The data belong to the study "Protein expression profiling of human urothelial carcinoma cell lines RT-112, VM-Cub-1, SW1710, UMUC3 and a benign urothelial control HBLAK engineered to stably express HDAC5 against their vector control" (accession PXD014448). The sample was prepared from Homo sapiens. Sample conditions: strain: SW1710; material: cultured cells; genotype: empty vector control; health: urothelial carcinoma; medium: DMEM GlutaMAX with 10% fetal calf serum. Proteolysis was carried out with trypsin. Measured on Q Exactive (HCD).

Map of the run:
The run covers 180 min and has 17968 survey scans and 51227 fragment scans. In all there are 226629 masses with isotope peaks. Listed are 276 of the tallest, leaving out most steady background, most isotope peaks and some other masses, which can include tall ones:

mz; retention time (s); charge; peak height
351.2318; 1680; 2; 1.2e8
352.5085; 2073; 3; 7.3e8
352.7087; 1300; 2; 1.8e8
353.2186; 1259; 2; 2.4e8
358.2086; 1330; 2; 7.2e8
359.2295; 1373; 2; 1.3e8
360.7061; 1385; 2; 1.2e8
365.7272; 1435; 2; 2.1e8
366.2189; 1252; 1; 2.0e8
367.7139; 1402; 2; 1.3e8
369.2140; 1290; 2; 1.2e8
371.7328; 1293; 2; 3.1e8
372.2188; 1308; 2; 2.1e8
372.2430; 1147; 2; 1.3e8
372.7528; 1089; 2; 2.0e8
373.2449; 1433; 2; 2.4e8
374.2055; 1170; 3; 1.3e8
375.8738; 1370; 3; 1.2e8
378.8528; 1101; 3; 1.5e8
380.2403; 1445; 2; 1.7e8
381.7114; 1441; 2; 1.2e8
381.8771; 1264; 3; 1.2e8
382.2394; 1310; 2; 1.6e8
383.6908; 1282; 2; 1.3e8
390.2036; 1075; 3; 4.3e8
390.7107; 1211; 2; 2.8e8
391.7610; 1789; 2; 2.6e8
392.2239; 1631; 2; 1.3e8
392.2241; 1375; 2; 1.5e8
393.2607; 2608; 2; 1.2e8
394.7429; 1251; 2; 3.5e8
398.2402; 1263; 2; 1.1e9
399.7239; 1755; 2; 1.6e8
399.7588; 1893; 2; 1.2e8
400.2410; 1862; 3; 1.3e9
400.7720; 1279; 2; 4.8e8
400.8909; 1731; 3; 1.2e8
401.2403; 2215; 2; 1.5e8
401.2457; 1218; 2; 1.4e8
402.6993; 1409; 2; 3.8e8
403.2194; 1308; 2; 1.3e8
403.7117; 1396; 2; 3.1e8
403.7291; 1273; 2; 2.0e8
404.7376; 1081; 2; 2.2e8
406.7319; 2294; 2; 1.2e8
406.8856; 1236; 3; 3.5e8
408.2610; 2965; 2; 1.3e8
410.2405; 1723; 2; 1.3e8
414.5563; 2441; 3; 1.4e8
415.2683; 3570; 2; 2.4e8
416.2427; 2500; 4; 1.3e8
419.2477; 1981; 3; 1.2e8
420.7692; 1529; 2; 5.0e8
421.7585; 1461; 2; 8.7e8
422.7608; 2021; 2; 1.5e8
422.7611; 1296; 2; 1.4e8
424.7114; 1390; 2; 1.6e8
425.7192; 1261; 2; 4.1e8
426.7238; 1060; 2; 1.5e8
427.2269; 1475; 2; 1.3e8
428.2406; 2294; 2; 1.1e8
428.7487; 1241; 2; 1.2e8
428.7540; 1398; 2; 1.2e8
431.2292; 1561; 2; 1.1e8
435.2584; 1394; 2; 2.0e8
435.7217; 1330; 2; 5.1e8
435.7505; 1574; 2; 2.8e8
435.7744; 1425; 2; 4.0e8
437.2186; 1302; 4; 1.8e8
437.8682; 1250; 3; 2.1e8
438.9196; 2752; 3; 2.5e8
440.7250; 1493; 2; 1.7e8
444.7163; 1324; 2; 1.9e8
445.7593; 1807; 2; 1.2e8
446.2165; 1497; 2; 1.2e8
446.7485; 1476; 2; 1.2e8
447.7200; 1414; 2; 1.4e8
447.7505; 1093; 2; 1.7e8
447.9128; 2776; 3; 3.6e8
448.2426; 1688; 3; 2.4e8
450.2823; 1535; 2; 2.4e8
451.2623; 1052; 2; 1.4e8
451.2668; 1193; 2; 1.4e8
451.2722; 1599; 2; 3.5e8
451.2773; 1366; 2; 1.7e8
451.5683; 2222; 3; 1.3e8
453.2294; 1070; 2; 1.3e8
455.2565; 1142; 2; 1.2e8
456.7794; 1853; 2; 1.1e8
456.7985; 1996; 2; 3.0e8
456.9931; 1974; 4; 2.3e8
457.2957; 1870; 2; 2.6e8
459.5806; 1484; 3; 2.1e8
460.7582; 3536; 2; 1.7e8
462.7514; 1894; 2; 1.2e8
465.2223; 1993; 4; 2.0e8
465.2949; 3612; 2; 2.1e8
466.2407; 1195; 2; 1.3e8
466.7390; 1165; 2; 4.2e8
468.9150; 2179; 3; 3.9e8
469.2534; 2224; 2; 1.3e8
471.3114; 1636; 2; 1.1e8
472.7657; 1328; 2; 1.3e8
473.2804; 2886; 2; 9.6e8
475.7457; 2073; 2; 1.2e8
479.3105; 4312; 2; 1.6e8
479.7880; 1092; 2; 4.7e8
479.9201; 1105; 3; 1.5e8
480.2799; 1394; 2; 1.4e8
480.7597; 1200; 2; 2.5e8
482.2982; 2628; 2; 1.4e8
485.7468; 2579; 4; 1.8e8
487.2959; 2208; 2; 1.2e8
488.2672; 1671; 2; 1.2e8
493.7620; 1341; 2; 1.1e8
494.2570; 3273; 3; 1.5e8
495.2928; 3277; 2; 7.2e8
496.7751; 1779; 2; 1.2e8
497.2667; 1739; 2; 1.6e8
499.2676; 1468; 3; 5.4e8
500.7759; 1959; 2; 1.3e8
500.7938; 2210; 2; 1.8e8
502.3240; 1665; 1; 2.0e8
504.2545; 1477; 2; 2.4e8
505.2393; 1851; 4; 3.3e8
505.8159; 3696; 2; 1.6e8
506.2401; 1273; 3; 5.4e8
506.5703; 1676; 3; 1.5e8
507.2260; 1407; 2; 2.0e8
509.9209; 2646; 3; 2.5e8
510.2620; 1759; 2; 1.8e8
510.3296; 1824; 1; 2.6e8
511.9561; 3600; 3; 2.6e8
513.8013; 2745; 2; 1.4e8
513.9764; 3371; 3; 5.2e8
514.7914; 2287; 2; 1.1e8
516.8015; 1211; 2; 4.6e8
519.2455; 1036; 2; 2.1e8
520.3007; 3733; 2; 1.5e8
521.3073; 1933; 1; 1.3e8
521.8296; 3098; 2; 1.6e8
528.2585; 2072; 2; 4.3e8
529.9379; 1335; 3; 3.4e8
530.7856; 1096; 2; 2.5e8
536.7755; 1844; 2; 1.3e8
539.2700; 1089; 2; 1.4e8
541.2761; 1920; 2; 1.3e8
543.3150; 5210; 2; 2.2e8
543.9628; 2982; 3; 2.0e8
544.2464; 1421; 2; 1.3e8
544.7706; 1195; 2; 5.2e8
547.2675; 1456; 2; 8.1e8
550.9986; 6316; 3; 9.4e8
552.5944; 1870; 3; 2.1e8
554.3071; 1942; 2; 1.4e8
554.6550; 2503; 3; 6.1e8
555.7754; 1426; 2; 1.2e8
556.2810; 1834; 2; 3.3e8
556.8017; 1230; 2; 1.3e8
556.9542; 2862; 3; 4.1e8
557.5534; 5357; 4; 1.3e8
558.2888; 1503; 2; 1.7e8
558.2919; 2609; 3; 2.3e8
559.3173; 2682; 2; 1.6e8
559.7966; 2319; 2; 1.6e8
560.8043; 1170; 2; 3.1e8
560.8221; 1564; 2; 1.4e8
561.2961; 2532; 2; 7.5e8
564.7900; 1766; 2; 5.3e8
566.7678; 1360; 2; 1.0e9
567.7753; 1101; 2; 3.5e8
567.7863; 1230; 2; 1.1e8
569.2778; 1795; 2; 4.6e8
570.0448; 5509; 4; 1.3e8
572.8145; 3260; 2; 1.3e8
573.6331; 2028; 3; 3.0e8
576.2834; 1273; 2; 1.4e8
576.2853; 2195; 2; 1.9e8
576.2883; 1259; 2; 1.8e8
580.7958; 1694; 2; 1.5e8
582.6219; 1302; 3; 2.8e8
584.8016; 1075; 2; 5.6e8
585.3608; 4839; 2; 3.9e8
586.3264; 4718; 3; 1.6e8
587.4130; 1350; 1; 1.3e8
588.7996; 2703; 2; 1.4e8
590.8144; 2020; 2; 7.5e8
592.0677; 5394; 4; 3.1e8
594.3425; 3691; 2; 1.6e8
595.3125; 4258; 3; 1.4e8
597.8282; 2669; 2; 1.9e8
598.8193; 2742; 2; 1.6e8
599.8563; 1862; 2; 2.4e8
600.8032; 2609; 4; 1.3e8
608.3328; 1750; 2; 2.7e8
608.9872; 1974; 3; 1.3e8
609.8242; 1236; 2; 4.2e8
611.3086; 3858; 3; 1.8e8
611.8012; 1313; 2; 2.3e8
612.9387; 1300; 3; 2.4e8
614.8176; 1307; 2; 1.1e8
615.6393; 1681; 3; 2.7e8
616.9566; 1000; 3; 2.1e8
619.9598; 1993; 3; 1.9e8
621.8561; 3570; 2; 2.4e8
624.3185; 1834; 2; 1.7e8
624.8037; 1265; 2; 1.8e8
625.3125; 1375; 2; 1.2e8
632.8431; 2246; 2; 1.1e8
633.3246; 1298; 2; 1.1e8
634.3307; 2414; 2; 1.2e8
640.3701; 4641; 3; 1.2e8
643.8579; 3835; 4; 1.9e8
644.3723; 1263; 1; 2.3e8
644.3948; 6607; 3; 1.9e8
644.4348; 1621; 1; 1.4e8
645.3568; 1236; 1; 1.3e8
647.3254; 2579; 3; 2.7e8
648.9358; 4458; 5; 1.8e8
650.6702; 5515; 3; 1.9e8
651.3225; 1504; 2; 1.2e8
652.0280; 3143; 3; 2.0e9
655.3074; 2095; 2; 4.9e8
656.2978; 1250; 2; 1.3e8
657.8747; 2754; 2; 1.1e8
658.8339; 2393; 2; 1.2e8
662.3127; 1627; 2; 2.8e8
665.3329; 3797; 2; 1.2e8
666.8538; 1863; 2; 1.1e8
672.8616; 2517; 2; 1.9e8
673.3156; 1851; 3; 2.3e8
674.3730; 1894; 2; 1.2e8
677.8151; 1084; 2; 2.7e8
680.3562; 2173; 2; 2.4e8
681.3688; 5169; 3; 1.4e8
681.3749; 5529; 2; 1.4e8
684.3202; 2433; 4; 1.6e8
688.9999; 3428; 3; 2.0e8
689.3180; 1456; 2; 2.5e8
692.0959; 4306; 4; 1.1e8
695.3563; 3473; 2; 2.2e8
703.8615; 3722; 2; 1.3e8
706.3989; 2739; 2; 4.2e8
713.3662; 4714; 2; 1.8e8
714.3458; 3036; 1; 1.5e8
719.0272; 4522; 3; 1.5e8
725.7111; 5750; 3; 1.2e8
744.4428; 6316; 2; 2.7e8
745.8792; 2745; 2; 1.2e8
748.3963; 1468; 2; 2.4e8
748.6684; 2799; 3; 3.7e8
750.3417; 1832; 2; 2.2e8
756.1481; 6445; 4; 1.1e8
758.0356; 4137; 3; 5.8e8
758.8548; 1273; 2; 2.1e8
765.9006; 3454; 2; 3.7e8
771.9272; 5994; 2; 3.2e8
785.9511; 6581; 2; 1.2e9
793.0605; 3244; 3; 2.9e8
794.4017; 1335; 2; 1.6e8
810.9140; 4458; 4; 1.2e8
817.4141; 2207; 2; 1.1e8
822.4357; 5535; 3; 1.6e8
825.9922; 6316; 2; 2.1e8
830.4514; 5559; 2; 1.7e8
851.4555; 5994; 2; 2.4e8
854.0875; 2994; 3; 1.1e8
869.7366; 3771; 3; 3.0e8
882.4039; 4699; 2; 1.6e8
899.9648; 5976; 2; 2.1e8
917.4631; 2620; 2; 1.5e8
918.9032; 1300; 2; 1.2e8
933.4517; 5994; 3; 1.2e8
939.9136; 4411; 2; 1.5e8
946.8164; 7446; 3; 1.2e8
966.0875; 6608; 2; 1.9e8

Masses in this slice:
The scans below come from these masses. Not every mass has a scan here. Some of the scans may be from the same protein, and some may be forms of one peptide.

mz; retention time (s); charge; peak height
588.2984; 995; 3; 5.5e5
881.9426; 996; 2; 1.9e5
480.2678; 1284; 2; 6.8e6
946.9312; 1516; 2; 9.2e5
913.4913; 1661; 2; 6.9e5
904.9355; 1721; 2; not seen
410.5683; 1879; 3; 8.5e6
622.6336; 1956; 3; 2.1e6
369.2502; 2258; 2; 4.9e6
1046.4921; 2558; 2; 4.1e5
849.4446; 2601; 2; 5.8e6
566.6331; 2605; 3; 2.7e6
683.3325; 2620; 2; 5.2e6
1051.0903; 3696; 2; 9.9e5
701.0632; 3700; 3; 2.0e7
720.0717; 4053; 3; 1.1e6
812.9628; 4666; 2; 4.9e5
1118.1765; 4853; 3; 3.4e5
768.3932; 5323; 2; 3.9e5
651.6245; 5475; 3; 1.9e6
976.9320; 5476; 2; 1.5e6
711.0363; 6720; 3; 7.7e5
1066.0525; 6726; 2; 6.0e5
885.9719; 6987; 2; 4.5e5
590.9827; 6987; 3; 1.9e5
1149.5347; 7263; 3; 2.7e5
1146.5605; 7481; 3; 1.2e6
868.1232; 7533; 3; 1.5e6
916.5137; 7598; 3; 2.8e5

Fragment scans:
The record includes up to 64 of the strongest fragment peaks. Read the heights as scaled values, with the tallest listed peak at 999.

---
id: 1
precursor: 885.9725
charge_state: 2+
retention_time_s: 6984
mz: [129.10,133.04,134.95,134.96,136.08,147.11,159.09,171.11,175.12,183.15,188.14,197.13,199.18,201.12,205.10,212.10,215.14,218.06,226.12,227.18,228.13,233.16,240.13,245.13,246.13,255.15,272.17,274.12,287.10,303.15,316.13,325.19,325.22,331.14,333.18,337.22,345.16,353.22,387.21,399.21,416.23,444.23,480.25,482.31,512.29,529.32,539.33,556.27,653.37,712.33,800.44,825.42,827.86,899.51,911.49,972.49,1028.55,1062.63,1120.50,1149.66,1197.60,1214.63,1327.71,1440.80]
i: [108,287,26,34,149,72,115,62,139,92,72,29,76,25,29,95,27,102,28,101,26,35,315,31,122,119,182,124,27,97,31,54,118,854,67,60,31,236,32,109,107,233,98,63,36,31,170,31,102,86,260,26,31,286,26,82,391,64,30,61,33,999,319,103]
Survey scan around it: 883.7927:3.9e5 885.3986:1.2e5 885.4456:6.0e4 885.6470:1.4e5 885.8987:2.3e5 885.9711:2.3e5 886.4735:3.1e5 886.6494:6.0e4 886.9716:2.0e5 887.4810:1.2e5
Suggested sequence: LGC[+57.0215]LIWEVFNGPLPR, near certain, 99%
From: N-terminal kinase-like protein (SCYL1, Q96KG9)
Annotation: 1214.63 y10+, 331.14 b3+, 1028.55 y9+, 1327.71 y11+, 133.04 Imm-C(cam), 899.51 y8+, 800.44 y7+, 444.23 b4+, 272.17 y2+, 539.33 y5+, 175.12 y1+, 274.12 int(C[+57.0215]L), 246.13 int(C[+57.0215]L-CO), 255.15 y2-NH3+, 159.09 Imm-W, 416.23 a4+, 1440.80 y12+, 218.06 int(GC[+57.0215]), 653.37 y6+, 227.18 int(LI), 303.15 a3+, 199.18 int(LI-CO), 482.31 y4+, 171.11 b2+, 1197.60 y10-NH3+, 387.21 int(C[+57.0215]LI), 316.13 int(WE)

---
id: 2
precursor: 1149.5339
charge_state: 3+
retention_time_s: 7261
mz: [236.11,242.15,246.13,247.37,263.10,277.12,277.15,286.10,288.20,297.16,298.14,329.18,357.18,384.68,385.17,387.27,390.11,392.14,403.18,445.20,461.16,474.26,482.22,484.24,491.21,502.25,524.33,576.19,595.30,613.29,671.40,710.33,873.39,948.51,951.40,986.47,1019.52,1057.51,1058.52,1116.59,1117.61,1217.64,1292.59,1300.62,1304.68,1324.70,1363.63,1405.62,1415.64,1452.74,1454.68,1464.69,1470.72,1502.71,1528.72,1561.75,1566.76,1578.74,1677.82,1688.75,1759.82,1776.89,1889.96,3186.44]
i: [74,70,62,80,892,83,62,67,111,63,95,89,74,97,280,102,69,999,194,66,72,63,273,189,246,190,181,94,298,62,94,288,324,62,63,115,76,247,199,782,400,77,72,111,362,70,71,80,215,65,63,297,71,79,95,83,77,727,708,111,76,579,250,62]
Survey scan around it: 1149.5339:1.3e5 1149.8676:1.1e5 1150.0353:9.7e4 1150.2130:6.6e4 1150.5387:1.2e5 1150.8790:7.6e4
Suggested sequence: DFEVSQLYDC[+57.0215]NWIVVNC[+57.0215]STPANYFHVLR, near certain, 99%
From: 2-oxoglutarate dehydrogenase-like, mitochondrial (OGDHL, Q9ULD0)
Annotation: 392.14 b3+, 263.10 b2+, 1116.59 y9+, 1578.74 y13+, 1677.82 y14+, 1776.89 y15+, 1304.68 y11+, 1464.69 y12+, 1889.96 y16+, 491.21 b4+, 524.33 y4+, 288.20 y2+, 387.27 y3+, 671.40 y5+, 576.19 int(DC[+57.0215]NW), 329.18 int(SQL), 277.12 int(FE), 1217.64 y10+, 357.18 int(STPA), 461.16 int(C[+57.0215]NW), 242.15 int(QL), 390.11 int(DC[+57.0215]N), 277.15 int(LY), 948.51 y7+

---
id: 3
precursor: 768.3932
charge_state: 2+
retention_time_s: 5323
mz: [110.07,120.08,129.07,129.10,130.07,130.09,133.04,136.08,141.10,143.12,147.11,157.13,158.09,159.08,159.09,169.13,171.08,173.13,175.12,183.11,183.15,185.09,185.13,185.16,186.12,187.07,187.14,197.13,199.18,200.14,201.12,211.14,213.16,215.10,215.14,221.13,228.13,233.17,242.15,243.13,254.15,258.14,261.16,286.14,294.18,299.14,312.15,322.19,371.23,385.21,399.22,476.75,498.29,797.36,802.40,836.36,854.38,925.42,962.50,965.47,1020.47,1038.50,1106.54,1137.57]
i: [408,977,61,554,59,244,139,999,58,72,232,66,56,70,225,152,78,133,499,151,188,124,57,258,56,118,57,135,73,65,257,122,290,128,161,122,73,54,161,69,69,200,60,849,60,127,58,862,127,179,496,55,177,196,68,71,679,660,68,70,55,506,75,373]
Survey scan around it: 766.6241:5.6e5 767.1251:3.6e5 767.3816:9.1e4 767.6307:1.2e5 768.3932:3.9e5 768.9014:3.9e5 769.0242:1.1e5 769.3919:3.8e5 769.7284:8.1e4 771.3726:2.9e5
Suggested sequence: ADVIVLAGTVC[+57.0215]DFR, very likely, 90%
From: 2-hydroxyacyl-CoA lyase 2 (ILVBL, A1L0T0)
Annotation: 120.08 Imm-F, 322.19 y2+, 286.14 b3+, 854.38 y7+, 925.42 y8+, 1038.50 y9+, 175.12 y1+, 399.22 b4+, 1137.57 y10+, 213.16 int(VI), 185.16 int(VI-CO), 201.12 int(TV), 258.14 a3+, 797.36 y6+, 498.29 b5+, 242.15 int(LAG), 183.11 int(TV-H2O), 133.04 Imm-C(cam), 173.13 int(TV-CO), 215.10 int(DV), 371.23 a4+, 187.07 b2+, 159.08 a2+, 157.13 int(LA-CO), 129.07 int(AG), 185.13 int(LA), 158.09 y1-NH3+

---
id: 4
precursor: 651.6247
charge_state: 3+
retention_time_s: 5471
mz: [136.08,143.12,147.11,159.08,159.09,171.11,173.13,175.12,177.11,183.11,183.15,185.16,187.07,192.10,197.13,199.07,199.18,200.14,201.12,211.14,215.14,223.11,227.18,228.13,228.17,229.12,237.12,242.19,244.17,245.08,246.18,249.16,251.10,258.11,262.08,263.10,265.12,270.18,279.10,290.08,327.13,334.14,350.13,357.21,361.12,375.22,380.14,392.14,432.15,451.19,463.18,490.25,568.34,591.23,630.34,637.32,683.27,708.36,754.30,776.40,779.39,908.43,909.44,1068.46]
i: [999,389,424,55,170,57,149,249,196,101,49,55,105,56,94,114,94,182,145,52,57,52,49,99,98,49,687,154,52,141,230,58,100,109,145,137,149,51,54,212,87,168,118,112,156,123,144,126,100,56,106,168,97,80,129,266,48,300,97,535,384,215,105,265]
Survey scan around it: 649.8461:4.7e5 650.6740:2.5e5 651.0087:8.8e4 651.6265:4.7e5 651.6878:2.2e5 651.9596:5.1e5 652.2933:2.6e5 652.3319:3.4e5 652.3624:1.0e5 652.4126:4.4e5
Suggested sequence: TYDAASYIC[+57.0215]EAAFDEVK, near certain, 99%
From: Lamina-associated polypeptide 2, isoform alpha (TMPO, P42166)
Annotation: 136.08 Imm-Y, 237.12 a2+, 147.11 y1+, 779.39 y7+, 708.36 y6+, 637.32 y5+, 1068.46 y9+, 246.18 y2+, 908.43 y8+, 290.08 int(C[+57.0215]E), 334.14 int(AFD), 490.25 y4+, 361.12 int(C[+57.0215]EA), 265.12 b2+, 201.12 int(EV-CO), 262.08 int(C[+57.0215]E-CO), 380.14 b3+, 245.08 int(DE), 263.10 int(FD), 392.14 int(FDE), 375.22 y3+, 350.13 int(YDA), 357.21 y3-H2O+, 258.11 int(DAA), 463.18 int(AFDE), 187.07 int(DA), 251.10 int(SY), 432.15 int(C[+57.0215]EAA), 228.17 y2-H2O+, 754.30 b7-H2O+, 591.23 b6-H2O+, 451.19 b4+, 159.08 int(AS), 279.10 int(YD), 223.11 int(SY-CO), 229.12 int(EV)

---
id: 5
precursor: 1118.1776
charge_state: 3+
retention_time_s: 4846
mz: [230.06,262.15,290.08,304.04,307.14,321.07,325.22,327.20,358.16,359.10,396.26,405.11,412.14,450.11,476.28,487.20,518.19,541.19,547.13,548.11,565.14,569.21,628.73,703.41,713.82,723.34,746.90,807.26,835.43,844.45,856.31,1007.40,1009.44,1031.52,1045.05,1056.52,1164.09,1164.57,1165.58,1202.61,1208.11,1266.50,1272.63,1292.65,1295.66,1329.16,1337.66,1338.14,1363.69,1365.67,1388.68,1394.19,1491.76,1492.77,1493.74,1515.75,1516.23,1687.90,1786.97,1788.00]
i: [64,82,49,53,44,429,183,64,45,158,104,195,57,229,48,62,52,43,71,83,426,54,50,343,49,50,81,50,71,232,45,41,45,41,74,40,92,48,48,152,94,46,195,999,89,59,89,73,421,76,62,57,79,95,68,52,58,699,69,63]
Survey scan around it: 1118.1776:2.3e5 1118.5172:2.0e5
Suggested sequence: C[+57.0215]C[+57.0215]EDLEEAQEGQDVPVKAPETFDNITISR with an M+2 precursor, very likely, 90%
From: Sodium-dependent phosphate transport protein 2B (SLC34A2, O95436)
Annotation: 1292.65 y11+, 1687.90 y15+, 321.07 b2+, 565.14 b4+, 1363.69 y12+, 703.41 y6+, 844.45 y15++, 450.11 b3+, 405.11 int(C[+57.0215]ED), 1272.63 y23++, 325.22 int(PVK), 396.26 int(PVKA), 1492.77 y13+ 13C, 1208.11 y22++, 1164.09 y21-NH3++, 262.15 y2+, 1491.76 y13+, 547.13 b4-H2O+, 1786.97 y16+, 487.20 int(EDLE), 518.19 int(C[+57.0215]EDL), 807.26 b6+, 290.08 int(C[+57.0215]E), 476.28 y4+, 358.16 int(EDL)

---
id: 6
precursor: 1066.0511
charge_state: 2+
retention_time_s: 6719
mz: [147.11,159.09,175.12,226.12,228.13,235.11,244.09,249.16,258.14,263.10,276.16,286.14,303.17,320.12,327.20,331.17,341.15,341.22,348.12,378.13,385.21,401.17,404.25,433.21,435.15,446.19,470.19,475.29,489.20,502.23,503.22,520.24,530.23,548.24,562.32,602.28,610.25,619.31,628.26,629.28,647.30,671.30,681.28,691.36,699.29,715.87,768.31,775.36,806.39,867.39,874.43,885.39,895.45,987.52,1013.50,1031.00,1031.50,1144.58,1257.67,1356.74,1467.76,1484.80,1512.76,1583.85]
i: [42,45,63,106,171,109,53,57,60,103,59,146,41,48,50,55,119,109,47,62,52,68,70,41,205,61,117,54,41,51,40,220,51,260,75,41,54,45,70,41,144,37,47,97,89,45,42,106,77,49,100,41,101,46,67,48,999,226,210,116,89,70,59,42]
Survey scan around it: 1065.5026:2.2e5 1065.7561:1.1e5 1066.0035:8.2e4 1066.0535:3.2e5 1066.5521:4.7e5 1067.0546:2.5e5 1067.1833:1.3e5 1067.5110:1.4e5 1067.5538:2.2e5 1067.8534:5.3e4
Suggested sequence: DFDGLVQVIIPQDESAASVK, near certain, 99%
From: Aspartate--tRNA ligase, mitochondrial (DARS2, Q6PI48)
Annotation: 1031.50 y10+, 548.24 b5+, 1144.58 y11+, 520.24 a5+, 1257.67 y12+, 435.15 b4+, 228.13 int(VQ), 286.14 int(DGL), 647.30 b6+, 341.15 int(PQD), 470.19 int(PQDE), 1356.74 y13+, 235.11 a2+, 341.22 int(LVQ), 226.12 int(PQ), 775.36 b7+, 263.10 b2+, 874.43 b8+, 691.36 y7+, 1467.76 y14-NH3+, 806.39 y8+, 562.32 y6+, 404.25 y4+, 628.26 int(PQDESA), 1484.80 y14+, 1013.50 y10-H2O+, 378.13 b3+, 258.14 int(ASV), 475.29 y5+, 244.09 int(QD), 385.21 int(DGLV), 530.23 b5-H2O+, 327.20 int(VQV), 320.12 int(FDG), 987.52 b9+, 619.31 a6+, 147.11 y1+, 1583.85 y15+, 433.21 int(FDGL)

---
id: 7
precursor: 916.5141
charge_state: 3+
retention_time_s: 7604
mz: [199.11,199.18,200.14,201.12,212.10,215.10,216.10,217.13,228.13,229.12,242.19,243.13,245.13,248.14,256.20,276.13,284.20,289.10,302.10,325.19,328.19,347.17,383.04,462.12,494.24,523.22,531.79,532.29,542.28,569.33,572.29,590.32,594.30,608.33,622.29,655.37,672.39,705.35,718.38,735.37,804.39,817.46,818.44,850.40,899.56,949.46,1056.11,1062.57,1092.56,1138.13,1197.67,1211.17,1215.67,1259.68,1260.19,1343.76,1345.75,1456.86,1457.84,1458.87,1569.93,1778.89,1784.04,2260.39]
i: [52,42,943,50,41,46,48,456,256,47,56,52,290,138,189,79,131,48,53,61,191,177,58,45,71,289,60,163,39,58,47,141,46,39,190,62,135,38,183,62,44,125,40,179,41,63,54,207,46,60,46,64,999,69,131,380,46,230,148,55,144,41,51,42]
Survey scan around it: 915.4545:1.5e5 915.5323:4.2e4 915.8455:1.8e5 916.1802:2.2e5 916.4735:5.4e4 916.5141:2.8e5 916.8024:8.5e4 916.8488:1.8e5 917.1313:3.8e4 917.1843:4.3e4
Suggested sequence: NLPFYDVLDVLIKPTSLVQSSIQR with an M+2 precursor, very likely, 90%
Annotation: 1215.67 y11+, 200.14 a2+, 217.13 int(PF-CO), 1343.76 y12+, 245.13 int(PF), 523.22 int(PFYD), 228.13 b2+, 1456.86 y13+, 328.19 int(DVL), 622.29 int(PFYDV), 718.38 y6+, 1569.93 y14+, 590.32 y5+, 672.39 y12++, 817.46 y7+, 1211.17 y21++, 735.37 int(PFYDVL), 325.19 b3+, 242.19 int(IK), 1056.11 y19++, 199.11 int(PT), 1784.04 y16+, 201.12 int(SL), 216.10 int(QS), 229.12 int(LD), 215.10 int(DV), 608.33 y11++

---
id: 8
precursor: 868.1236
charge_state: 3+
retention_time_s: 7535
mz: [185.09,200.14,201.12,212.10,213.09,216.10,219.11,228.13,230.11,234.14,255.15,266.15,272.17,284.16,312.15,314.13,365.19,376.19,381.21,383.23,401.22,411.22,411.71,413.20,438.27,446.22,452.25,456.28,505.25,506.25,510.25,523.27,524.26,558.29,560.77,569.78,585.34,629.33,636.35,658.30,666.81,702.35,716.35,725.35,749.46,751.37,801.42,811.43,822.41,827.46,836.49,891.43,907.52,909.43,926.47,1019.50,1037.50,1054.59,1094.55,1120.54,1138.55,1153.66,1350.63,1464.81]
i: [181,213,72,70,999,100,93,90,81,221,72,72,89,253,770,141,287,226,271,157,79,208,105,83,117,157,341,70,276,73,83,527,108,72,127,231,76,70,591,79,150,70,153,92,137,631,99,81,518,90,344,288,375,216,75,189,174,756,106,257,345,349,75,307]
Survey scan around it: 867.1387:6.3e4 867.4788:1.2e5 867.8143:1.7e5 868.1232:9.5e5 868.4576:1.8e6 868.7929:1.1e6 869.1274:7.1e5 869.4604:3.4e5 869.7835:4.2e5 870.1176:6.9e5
Suggested sequence: [+57.0215]-GIHSAIDASQTPDVVFASILAAFSK, likely, 75% or something else, long shot, 25%
From: Adenylate kinase 2, mitochondrial (AK2, P54819), if the peptide is right
Annotation: 213.09 int(PD), 312.15 int(PDV), 1054.59 y10+, 751.37 b7+, 822.41 b8+, 907.52 y9+, 1153.66 y11+, 1138.55 b11+, 836.49 y8+, 452.25 y4+, 1464.81 y14+, 891.43 b9-H2O+, 365.19 b3+, 505.25 b5-H2O+, 381.21 y3+, 1120.54 b11-H2O+, 569.78 b11++, 376.19 b7++, 234.14 y2+, 200.14 a2+, 411.22 int(PDVV), 1019.50 b10-H2O+, 185.09 int(PD-CO), 1037.50 b10+, 446.22 b9-H2O++, 716.35 b14-H2O++, 666.81 b13-H2O++, 314.13 int(TPD), 749.46 y7+, 560.77 b11-H2O++, 411.71 b8++, 216.10 int(SQ), 219.11 int(FA), 725.35 b14++, 228.13 b2+, 413.20 int(TPDV), 510.25 b10-H2O++, 230.11 int(QT), 1350.63 b13+, 201.12 int(SI), 558.29 int(PDVVF), 212.10 int(QT-H2O), 629.33 int(PDVVFA)

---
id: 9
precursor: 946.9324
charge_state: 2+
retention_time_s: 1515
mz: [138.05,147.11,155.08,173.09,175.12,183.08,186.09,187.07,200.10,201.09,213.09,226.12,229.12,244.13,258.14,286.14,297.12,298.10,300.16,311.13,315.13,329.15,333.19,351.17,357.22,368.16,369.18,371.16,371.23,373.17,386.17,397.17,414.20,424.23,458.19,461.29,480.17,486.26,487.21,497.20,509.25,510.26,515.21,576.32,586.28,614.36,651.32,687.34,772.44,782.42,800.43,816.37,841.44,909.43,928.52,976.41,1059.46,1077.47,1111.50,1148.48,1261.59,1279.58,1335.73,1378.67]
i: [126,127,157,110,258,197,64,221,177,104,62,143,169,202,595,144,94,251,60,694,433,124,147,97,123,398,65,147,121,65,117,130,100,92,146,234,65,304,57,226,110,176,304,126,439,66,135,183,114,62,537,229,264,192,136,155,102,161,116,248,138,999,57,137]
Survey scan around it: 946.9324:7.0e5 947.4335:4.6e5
Suggested sequence: EAQGEVPASDSKTEC[+57.0215]TAL, very likely, 90%
From: Sodium-dependent phosphate transport protein 2B (SLC34A2, O95436)
Annotation: 1279.58 y12+, 311.13 b3-H2O+, 586.28 int(PASDSK), 315.13 int(QGE), 368.16 b4-H2O+, 515.21 b5+, 497.20 b5-H2O+, 183.08 b2-H2O+, 909.43 y8+, 371.16 int(PASD), 458.19 int(PASDS), 286.14 int(GEV), 1261.59 y12-H2O+, 1378.67 y13+, 329.15 b3+, 386.17 b4+, 1111.50 y10+, 173.09 a2+, 201.09 b2+, 414.20 int(QGEV), 297.12 int(QGE-H2O)

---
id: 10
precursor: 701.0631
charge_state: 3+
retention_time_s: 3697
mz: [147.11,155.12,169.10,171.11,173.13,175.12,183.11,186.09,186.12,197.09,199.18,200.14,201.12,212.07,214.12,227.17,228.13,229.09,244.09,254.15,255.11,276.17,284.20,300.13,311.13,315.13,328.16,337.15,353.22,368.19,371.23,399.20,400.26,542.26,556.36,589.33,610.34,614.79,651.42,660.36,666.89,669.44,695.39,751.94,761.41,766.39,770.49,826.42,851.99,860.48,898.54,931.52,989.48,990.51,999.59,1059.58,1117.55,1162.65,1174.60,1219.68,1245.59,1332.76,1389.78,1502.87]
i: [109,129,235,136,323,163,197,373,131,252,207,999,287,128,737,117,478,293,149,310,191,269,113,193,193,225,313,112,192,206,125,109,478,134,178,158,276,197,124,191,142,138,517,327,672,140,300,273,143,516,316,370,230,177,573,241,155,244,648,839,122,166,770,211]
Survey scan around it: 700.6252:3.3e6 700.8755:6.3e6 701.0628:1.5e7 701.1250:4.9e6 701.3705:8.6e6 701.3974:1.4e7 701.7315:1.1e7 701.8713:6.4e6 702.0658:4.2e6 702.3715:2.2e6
Suggested sequence: VNNASLIGLGYTQTLRPGVK, near certain, 99%
From: Non-selective voltage-gated ion channel VDAC3 (VDAC3, Q9Y277)
Annotation: 1219.68 y11+, 1389.78 y13+, 214.12 b2+, 999.59 y9+, 695.39 y13++, 400.26 y4+, 228.13 int(GLG), 186.09 int(NA), 751.94 y14++, 173.13 int(SL-CO), 898.54 y8+, 328.16 b3+, 254.15 int(PGV), 770.49 y7+, 229.09 int(NN), 201.12 int(SL), 610.34 y11++, 197.09 b2-NH3+, 1162.65 y10+, 1502.87 y14+, 199.18 int(LI-CO), 183.11 int(SL-H2O), 311.13 b3-NH3+, 300.13 int(NNA), 556.36 y5+, 1332.76 y12+, 851.99 y16++, 666.89 y12++, 669.44 y6+, 171.11 int(IG), 186.12 a2+, 227.17 int(LI), 284.20 int(LIG), 147.11 y1+, 399.20 b4+

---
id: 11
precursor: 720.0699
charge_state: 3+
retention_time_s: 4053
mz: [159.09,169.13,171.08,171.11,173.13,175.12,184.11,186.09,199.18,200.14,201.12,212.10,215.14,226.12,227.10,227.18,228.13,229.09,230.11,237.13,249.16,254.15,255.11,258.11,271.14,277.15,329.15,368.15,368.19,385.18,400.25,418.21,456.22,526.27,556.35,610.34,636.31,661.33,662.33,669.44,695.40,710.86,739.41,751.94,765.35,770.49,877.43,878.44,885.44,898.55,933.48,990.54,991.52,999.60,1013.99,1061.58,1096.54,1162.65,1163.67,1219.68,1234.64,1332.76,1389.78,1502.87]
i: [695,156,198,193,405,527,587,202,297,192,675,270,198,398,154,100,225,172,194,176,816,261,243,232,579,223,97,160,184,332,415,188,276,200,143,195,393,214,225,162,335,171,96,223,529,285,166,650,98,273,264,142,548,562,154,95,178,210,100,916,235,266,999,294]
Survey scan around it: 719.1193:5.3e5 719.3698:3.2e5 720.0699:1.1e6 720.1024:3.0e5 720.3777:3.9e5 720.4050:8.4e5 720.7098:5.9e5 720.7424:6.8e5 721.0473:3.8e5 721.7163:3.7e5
Compared with scan 10, this peptide measures about 57.02 Da heavier. Shared peaks include scan 10's y10+, y11+, y11++, y12+, y13+, y13++, y14+ and y14++. Shifted by that mass: that scan's b2+ to 271.14, b3+ to 385.18, b4+ to 456.22.
Suggested sequence: [+57.0215]-VNNASLIGLGYTQTLRPGVK, likely, 65% or something else, long shot, 35%
From: Non-selective voltage-gated ion channel VDAC3 (VDAC3, Q9Y277), if the peptide is right
Annotation: 1389.78 y13+, 1219.68 y11+, 271.14 b2+, 999.60 y9+, 400.25 y4+, 695.40 y13++, 385.18 b3+, 1502.87 y14+, 770.49 y7+, 456.22 b4+, 898.55 y8+, 1332.76 y12+, 254.15 int(PGV), 228.13 int(GLG), 751.94 y14++, 1162.65 y10+, 610.34 y11++, 669.44 y6+, 368.15 b3-NH3+, 556.35 y5+

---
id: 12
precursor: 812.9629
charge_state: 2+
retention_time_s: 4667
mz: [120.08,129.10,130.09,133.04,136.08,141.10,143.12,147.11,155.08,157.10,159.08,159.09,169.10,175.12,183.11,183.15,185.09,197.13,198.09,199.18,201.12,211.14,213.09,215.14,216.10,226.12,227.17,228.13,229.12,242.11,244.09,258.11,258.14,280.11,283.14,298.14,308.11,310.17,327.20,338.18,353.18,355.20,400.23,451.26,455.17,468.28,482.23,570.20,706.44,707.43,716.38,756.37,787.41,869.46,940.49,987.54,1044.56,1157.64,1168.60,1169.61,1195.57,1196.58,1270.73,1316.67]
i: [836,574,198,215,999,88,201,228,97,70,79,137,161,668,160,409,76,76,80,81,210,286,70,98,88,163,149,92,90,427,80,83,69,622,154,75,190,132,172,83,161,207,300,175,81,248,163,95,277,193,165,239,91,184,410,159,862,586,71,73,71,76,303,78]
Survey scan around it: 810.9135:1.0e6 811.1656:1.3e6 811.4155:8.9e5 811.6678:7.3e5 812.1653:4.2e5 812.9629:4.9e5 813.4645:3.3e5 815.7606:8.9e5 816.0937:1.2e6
Suggested sequence: [+57.0215]-SPILLGSLAHQIYR, toss-up, 45% or something else, toss-up, 55%
From: 3-hydroxyisobutyrate dehydrogenase, mitochondrial (HIBADH, P31937), if the peptide is right
Annotation: 136.08 Imm-Y, 1044.56 y9+, 175.12 y1+, 1157.64 y10+, 242.11 b2+, 1270.73 y11+, 468.28 b4+, 355.20 b3+, 327.20 a3+, 716.38 y5+, 987.54 y8+, 787.41 y6+, 338.18 y2+, 258.14 int(LGS)

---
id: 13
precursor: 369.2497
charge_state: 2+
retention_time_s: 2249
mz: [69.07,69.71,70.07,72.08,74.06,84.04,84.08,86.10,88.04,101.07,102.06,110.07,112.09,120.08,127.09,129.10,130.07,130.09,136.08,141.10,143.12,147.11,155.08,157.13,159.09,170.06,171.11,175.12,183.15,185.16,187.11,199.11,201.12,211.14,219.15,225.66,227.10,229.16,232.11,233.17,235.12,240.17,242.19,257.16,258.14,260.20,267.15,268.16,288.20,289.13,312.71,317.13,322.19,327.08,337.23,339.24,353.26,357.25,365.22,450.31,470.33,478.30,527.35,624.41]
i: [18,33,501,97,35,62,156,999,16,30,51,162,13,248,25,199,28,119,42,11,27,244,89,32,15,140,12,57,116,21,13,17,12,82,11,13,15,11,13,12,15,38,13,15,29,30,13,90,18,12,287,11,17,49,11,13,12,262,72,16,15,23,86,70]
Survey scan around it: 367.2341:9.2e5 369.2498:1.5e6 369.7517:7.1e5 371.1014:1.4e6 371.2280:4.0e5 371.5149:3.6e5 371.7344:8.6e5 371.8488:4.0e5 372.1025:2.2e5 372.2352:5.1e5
Suggested sequence: LPGIPIK, near certain, 99%
From: Polyribonucleotide nucleotidyltransferase 1, mitochondrial (PNPT1, Q8TCS8)
Annotation: 86.10 Imm-L/I, 70.07 Imm-P, 312.71 y6++, 357.25 y3+, 147.11 y1+, 129.10 y1-H2O+, 84.08 Imm-K-NH3, 130.09 y1-NH3+, 183.15 a2+, 268.16 b3+, 155.08 int(PG), 527.35 y5+, 211.14 b2+, 365.22 int(PGIP), 624.41 y6+, 240.17 a3+, 260.20 y2+, 143.12 int(GI-CO), 127.09 int(PG-CO), 478.30 b5+, 450.31 a5+, 470.33 y4+, 339.24 y3-H2O+, 242.19 y2-H2O+, 171.11 int(GI)

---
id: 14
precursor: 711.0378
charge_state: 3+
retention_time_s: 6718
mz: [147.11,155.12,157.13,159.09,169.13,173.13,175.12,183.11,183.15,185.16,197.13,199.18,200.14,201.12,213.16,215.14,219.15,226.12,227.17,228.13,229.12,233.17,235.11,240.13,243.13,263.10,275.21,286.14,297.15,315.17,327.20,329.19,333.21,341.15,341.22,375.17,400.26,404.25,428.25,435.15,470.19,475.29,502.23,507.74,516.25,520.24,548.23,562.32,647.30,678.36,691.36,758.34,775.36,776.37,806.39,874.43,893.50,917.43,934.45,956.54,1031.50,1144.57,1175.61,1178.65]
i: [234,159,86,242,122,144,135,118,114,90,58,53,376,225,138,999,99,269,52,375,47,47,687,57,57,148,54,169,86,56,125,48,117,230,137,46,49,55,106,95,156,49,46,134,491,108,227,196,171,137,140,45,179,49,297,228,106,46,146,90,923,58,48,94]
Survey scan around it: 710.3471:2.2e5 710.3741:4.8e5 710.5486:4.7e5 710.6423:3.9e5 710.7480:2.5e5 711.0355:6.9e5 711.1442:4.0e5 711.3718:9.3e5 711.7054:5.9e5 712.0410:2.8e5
Same neutral mass as scan 6, at another charge and at about the same time. Shared peaks include scan 6's y1+, y4+, y5+, y6+, y7+, y8+, y10+ and y11+.
Suggested sequence: DFDGLVQVIIPQDESAASVK, near certain, 99%
From: Aspartate--tRNA ligase, mitochondrial (DARS2, Q6PI48)
Annotation: 1031.50 y10+, 235.11 a2+, 516.25 y10++, 200.14 int(VQ-CO), 228.13 int(VQ), 806.39 y8+, 226.12 int(PQ), 147.11 y1+, 341.15 int(PQD), 874.43 b8+, 548.23 b5+, 562.32 y6+, 775.36 b7+, 647.30 b6+, 286.14 int(DGL), 470.19 int(PQDE), 263.10 b2+, 934.45 y9+, 691.36 y7+, 213.16 int(LV), 341.22 int(LVQ), 507.74 y10-NH3++, 327.20 int(VQV), 333.21 y3+, 520.24 a5+, 435.15 b4+, 185.16 int(LV-CO), 1144.57 y11+, 404.25 y4+, 199.18 int(II-CO), 227.17 int(II), 475.29 y5+, 917.43 y9-NH3+

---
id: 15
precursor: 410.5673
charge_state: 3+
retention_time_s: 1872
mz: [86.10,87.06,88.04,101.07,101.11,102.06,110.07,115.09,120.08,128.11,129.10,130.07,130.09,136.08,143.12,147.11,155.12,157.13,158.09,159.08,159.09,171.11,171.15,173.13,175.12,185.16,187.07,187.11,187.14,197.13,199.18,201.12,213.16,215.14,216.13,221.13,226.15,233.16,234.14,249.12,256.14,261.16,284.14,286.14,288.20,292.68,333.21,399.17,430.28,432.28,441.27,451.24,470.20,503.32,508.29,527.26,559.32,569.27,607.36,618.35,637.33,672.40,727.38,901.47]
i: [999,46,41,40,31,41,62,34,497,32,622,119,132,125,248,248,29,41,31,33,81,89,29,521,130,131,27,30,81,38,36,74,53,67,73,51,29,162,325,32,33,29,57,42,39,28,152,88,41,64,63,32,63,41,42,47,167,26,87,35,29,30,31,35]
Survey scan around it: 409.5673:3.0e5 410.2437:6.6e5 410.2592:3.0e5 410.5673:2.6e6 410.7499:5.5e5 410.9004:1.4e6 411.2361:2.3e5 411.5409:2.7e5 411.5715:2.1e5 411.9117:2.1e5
Suggested sequence: SLKPWDAVVSK, near certain, 99%
From: Sodium-dependent phosphate transport protein 2B (SLC34A2, O95436)
Annotation: 86.10 Imm-L/I, 129.10 y1-H2O+, 173.13 a2+, 234.14 y2+, 147.11 y1+, 143.12 int(AV-CO), 333.21 y3+, 130.09 y1-NH3+, 171.11 int(AV), 399.17 int(PWD), 159.09 Imm-W, 201.12 b2+, 216.13 y2-H2O+, 432.28 y4+, 470.20 int(PWDA), 284.14 int(PW), 527.26 int(KPWD), 286.14 int(DAV), 503.32 y5+, 88.04 Imm-D, 901.47 y8+, 618.35 y6+, 256.14 int(PW-CO), 159.08 int(DA-CO), 451.24 y8++, 727.38 b6+, 101.11 Imm-K, 187.11 int(VS), 226.15 int(KP), 187.07 int(DA), 569.27 int(PWDAV)

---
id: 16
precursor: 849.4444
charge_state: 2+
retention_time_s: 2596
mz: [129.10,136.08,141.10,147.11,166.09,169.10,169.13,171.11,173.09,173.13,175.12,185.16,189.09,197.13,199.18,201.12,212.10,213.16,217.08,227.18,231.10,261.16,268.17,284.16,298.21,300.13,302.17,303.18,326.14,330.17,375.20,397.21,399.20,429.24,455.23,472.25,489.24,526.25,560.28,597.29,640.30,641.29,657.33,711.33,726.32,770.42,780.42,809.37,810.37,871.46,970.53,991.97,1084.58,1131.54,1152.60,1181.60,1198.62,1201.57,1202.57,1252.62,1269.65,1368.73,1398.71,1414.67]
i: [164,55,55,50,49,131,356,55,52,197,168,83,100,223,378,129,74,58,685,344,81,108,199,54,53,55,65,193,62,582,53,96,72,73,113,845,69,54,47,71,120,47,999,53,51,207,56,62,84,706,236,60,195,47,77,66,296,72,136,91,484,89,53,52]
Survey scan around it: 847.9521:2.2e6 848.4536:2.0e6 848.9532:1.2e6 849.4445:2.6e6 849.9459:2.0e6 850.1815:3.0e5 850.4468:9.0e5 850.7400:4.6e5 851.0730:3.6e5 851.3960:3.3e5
Suggested sequence: SELVANNVTLPAGEQR, near certain, 99%
From: Lamina-associated polypeptide 2, isoform alpha (TMPO, P42166)
Annotation: 657.33 y6+, 871.46 y8+, 217.08 b2+, 330.17 b3+, 1269.65 y12+, 1198.62 y11+, 970.53 y9+, 770.42 y7+, 173.13 int(VT-CO), 1084.58 y10+, 303.18 y2+, 175.12 y1+, 169.10 int(PA), 201.12 int(VT), 640.30 y6-NH3+, 189.09 a2+, 1252.62 y12-NH3+, 1368.73 y13+, 185.16 int(LV-CO), 429.24 b4+, 399.20 int(VANN), 597.29 b6-NH3+, 489.24 y4+, 1181.60 y11-NH3+, 302.17 a3+, 213.16 int(LV), 171.11 int(VA), 141.10 int(PA-CO), 300.13 int(ANN), 711.33 b7-NH3+, 560.28 y5+

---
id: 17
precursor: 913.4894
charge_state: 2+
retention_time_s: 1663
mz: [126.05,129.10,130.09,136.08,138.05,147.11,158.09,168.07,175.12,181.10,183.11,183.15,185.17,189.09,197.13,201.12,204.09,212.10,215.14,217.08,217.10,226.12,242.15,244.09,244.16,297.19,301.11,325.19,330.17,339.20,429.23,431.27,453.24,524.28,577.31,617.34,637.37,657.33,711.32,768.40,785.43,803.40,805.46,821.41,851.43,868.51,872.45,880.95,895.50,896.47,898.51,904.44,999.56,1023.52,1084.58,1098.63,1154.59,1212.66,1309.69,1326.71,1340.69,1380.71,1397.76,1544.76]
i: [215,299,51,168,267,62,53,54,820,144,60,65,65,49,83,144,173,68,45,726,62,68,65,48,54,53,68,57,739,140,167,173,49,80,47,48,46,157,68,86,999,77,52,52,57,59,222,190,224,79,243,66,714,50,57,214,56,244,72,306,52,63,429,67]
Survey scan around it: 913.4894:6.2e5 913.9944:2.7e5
Compared with scan 16, the neutral mass is about 128.09 Da heavier. The peaks in common include that scan's b2+, b3+ and b4+. Shifted by that mass: scan 16's y2+ to 431.27 (y3+ here), y4+ to 617.34 (y5+ here), y6+ to 785.43 (y7+ here), y7+ to 898.51 (y8+ here), y8+ to 999.56 (y9+ here).
Suggested sequence: SELVANNVTLPAGEQRK, near certain, 99%
From: Lamina-associated polypeptide 2, isoform alpha (TMPO, P42166)
Annotation: 785.43 y7+, 330.17 b3+, 217.08 b2+, 999.56 y9+, 1397.76 y13+, 1326.71 y12+, 129.10 y1-H2O+, 1212.66 y11+, 898.51 y8+, 1098.63 y10+, 431.27 y3+, 429.23 b4+, 201.12 int(VT), 339.20 int(LPAG), 768.40 y7-NH3+, 197.13 int(TL-H2O), 1309.69 y12-NH3+, 226.12 int(PAG), 711.32 b7-NH3+, 147.11 y1+, 183.11 int(VT-H2O), 130.09 y1-NH3+, 189.09 a2+, 617.34 y5+, 215.14 int(TL)

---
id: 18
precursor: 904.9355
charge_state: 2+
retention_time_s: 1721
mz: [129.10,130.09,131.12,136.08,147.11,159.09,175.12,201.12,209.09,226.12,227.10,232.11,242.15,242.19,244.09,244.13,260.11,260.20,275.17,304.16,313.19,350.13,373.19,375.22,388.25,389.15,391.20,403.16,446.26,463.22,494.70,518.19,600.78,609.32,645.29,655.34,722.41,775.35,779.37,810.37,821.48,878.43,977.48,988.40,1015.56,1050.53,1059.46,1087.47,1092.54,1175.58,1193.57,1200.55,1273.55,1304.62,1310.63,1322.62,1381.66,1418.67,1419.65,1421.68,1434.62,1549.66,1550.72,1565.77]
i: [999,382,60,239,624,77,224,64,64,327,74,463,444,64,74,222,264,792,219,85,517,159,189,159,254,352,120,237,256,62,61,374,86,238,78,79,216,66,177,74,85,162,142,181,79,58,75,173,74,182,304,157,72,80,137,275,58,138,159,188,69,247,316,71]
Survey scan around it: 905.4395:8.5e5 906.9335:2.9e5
Suggested sequence: DKFNEC[+57.0215]GHVLYADIK, near certain, 99%
From: Heterogeneous nuclear ribonucleoprotein M (HNRNPM, P52272)
Annotation: 129.10 y1-H2O+, 260.20 y2+, 147.11 y1+, 130.09 y1-NH3+, 226.12 b2-H2O+, 446.26 y4+, 1549.66 b13+, 136.08 Imm-Y, 609.32 y5+, 244.13 b2+, 722.41 y6+, 373.19 b3-H2O+, 1175.58 y10+, 988.40 b8+, 1087.47 b9+, 350.13 int(YAD), 375.22 y3+, 1200.55 b10+, 1418.67 y12+, 391.20 b3+, 600.78 b10++, 821.48 y7+, 1304.62 y11+, 1015.56 y9+, 1059.46 a9+, 244.09 int(NE), 227.10 b2-NH3+, 1565.77 y13+, 1434.62 b12+, 775.35 b13++, 242.19 y2-H2O+, 463.22 int(LYAD), 494.70 b8++

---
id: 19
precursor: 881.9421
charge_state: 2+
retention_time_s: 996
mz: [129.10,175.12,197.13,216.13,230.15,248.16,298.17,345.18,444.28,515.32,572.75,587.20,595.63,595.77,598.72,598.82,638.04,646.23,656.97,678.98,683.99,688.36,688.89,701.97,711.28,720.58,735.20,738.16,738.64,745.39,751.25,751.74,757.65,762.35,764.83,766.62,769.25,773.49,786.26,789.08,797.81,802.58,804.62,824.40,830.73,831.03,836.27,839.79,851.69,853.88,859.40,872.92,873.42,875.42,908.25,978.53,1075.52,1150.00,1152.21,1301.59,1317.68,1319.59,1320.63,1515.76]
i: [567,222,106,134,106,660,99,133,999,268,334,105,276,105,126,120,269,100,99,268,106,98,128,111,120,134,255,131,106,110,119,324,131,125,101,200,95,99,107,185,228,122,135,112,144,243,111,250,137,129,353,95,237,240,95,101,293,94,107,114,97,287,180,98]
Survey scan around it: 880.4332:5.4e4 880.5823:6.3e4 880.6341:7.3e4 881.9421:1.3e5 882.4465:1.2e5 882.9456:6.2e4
Suggested sequence: SKETNKTDNTEAPVTK, very likely, 90%
From: Sodium-dependent phosphate transport protein 2B (SLC34A2, O95436)
Annotation: 444.28 y4+, 248.16 y2+, 129.10 y1-H2O+, 1075.52 y10+, 1319.59 b12+, 515.32 y5+, 873.42 prec-NH3++, 216.13 b2+, 345.18 b3+, 1301.59 b12-H2O+, 230.15 y2-H2O+, 298.17 int(PVT), 688.36 b6+, 1317.68 y12+

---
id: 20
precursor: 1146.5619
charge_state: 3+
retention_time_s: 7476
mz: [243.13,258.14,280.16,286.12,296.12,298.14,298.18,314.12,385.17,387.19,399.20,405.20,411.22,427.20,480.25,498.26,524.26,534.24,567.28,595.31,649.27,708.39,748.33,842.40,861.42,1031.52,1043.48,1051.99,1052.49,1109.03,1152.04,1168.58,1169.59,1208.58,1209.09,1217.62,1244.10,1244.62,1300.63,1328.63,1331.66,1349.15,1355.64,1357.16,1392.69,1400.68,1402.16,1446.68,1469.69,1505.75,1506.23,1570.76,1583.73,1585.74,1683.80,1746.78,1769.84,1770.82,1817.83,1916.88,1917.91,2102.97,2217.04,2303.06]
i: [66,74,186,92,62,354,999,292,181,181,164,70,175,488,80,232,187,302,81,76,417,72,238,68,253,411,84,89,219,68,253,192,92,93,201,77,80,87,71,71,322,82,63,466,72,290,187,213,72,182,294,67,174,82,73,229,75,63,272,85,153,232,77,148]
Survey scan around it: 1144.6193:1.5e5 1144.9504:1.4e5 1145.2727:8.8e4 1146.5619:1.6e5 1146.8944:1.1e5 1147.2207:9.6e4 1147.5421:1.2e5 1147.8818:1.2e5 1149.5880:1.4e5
Suggested sequence: ALSFLVN[+0.9840]DC[+57.0215]SLIHNNVC[+57.0215]MAAVFVDRAGEWK, long shot, 25% or ALSFLVNDC[+57.0215]SLIHNNVC[+57.0215]MAAVFVDRAGEWK with an M+1 precursor, long shot, 15% or something else, toss-up, 60%
From: N-terminal kinase-like protein (SCYL1, Q96KG9), if the peptide is right
Annotation (top candidate): 1331.66 y12-NH3+, 861.42 b8+, 1052.49 y18++, 1209.09 y21++, 1583.73 y27++, 1043.48 y18-H2O++, 1585.74 b14+, 2217.04 y19+, 595.31 y10-NH3++, 1683.80 y29++, 1109.03 y19++

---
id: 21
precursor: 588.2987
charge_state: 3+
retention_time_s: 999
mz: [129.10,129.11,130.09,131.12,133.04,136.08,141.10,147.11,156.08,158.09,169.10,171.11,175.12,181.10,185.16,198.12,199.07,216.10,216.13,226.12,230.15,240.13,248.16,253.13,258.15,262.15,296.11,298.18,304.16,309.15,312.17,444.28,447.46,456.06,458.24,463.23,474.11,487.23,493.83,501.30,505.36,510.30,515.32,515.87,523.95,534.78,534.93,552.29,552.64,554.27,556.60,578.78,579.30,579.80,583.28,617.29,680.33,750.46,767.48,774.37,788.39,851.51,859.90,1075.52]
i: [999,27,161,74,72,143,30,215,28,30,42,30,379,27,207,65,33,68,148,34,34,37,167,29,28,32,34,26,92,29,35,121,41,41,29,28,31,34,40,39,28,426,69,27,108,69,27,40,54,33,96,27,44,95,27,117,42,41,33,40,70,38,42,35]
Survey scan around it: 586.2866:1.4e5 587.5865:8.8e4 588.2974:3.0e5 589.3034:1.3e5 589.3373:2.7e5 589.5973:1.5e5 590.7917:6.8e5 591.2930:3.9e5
Same neutral mass as scan 19, at another charge and at about the same time. Recurring here: that scan's b2+, y2+, y4+, y5+ and y10+.
Suggested sequence: SKETNKTDNTEAPVTK, very likely, 90%
From: Sodium-dependent phosphate transport protein 2B (SLC34A2, O95436)
Annotation: 129.10 y1-H2O+, 147.11 y1+, 248.16 y2+, 130.09 y1-NH3+, 216.13 b2+, 444.28 y4+, 515.32 y5+, 198.12 b2-H2O+, 774.37 y14++, 1075.52 y10+, 230.15 y2-H2O+

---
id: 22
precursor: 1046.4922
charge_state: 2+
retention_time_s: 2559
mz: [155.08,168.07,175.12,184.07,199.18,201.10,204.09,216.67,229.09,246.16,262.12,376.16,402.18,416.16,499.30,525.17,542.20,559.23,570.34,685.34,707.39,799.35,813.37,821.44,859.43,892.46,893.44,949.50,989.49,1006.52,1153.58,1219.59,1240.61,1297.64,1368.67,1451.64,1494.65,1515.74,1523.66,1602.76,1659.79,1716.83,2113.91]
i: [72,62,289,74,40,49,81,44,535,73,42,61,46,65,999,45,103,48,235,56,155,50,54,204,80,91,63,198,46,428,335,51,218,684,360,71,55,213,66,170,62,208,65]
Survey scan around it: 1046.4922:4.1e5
Suggested sequence: no reliable match

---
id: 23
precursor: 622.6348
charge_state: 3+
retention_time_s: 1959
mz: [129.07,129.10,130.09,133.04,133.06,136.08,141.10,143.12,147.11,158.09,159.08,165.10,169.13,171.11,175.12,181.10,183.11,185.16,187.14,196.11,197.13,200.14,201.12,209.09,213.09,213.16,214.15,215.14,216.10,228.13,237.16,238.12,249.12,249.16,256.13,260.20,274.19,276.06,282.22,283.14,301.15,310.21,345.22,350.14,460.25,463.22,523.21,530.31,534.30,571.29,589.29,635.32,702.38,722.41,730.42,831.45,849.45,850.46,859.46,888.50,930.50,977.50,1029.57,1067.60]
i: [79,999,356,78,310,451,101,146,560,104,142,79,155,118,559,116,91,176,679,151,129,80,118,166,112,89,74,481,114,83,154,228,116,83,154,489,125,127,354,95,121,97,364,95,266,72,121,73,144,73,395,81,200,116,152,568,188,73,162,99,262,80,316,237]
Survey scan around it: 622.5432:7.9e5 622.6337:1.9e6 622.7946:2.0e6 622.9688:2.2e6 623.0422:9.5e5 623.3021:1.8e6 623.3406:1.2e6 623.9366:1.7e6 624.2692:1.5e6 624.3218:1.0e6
Suggested sequence: [+57.0215]-DKFNEC[+57.0215]GHVLYADIK, long shot, 30% or DK[+57.0215]FNEC[+57.0215]GHVLYADIK, long shot, 5% or something else, likely, 65%
From: Heterogeneous nuclear ribonucleoprotein M (HNRNPM, P52272), if the peptide is right
Annotation (top candidate): 129.10 y1-H2O+, 147.11 y1+, 260.20 y2+, 136.08 Imm-Y, 130.09 y1-NH3+, 523.21 b8++, 301.15 b2+, 722.41 y6+, 216.10 b3-NH3++, 283.14 b2-H2O+, 133.04 Imm-C(cam)

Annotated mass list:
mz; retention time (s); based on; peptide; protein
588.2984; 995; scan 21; SKETNKTDNTEAPVTK; SLC34A2
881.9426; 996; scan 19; SKETNKTDNTEAPVTK; SLC34A2
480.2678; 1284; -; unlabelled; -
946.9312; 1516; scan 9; EAQGEVPASDSKTEC[+57.0215]TAL; SLC34A2
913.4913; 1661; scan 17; SELVANNVTLPAGEQRK; TMPO
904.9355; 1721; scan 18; DKFNEC[+57.0215]GHVLYADIK; HNRNPM
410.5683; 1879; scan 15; SLKPWDAVVSK; SLC34A2
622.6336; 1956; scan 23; [+57.0215]-DKFNEC[+57.0215]GHVLYADIK (only a guess); HNRNPM, if the peptide is right
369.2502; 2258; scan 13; LPGIPIK; PNPT1
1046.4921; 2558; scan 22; unlabelled; -
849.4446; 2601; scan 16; SELVANNVTLPAGEQR; TMPO
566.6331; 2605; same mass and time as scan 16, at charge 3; SELVANNVTLPAGEQR; TMPO
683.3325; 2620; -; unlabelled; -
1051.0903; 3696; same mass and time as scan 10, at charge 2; VNNASLIGLGYTQTLRPGVK; VDAC3
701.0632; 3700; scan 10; VNNASLIGLGYTQTLRPGVK; VDAC3
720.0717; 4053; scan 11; [+57.0215]-VNNASLIGLGYTQTLRPGVK (uncertain); VDAC3, if the peptide is right
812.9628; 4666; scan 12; [+57.0215]-SPILLGSLAHQIYR (only a guess); HIBADH, if the peptide is right
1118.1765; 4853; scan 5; C[+57.0215]C[+57.0215]EDLEEAQEGQDVPVKAPETFDNITISR with an M+2 precursor; SLC34A2
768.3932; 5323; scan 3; ADVIVLAGTVC[+57.0215]DFR; ILVBL
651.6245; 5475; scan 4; TYDAASYIC[+57.0215]EAAFDEVK; TMPO
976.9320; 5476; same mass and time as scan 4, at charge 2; TYDAASYIC[+57.0215]EAAFDEVK; TMPO
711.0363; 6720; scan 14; DFDGLVQVIIPQDESAASVK; DARS2
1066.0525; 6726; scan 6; DFDGLVQVIIPQDESAASVK; DARS2
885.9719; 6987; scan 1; LGC[+57.0215]LIWEVFNGPLPR; SCYL1
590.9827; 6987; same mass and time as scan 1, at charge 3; LGC[+57.0215]LIWEVFNGPLPR; SCYL1
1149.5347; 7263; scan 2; DFEVSQLYDC[+57.0215]NWIVVNC[+57.0215]STPANYFHVLR; OGDHL
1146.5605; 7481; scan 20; ALSFLVN[+0.9840]DC[+57.0215]SLIHNNVC[+57.0215]MAAVFVDRAGEWK (only a guess); SCYL1, if the peptide is right
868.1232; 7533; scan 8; [+57.0215]-GIHSAIDASQTPDVVFASILAAFSK (uncertain); AK2, if the peptide is right
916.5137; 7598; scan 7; NLPFYDVLDVLIKPTSLVQSSIQR with an M+2 precursor; -

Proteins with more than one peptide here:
- Scans 4, 16 and 17: 3 peptides of Lamina-associated polypeptide 2, isoform alpha (TMPO, P42166). These scans cover residues 18-34 and 621-637 of its 694 residues.
- Scans 5, 9, 15, 19 and 21: 4 peptides of Sodium-dependent phosphate transport protein 2B (SLC34A2, O95436). These scans cover residues 32-47, 599-609 and 644-690 of its 690 residues.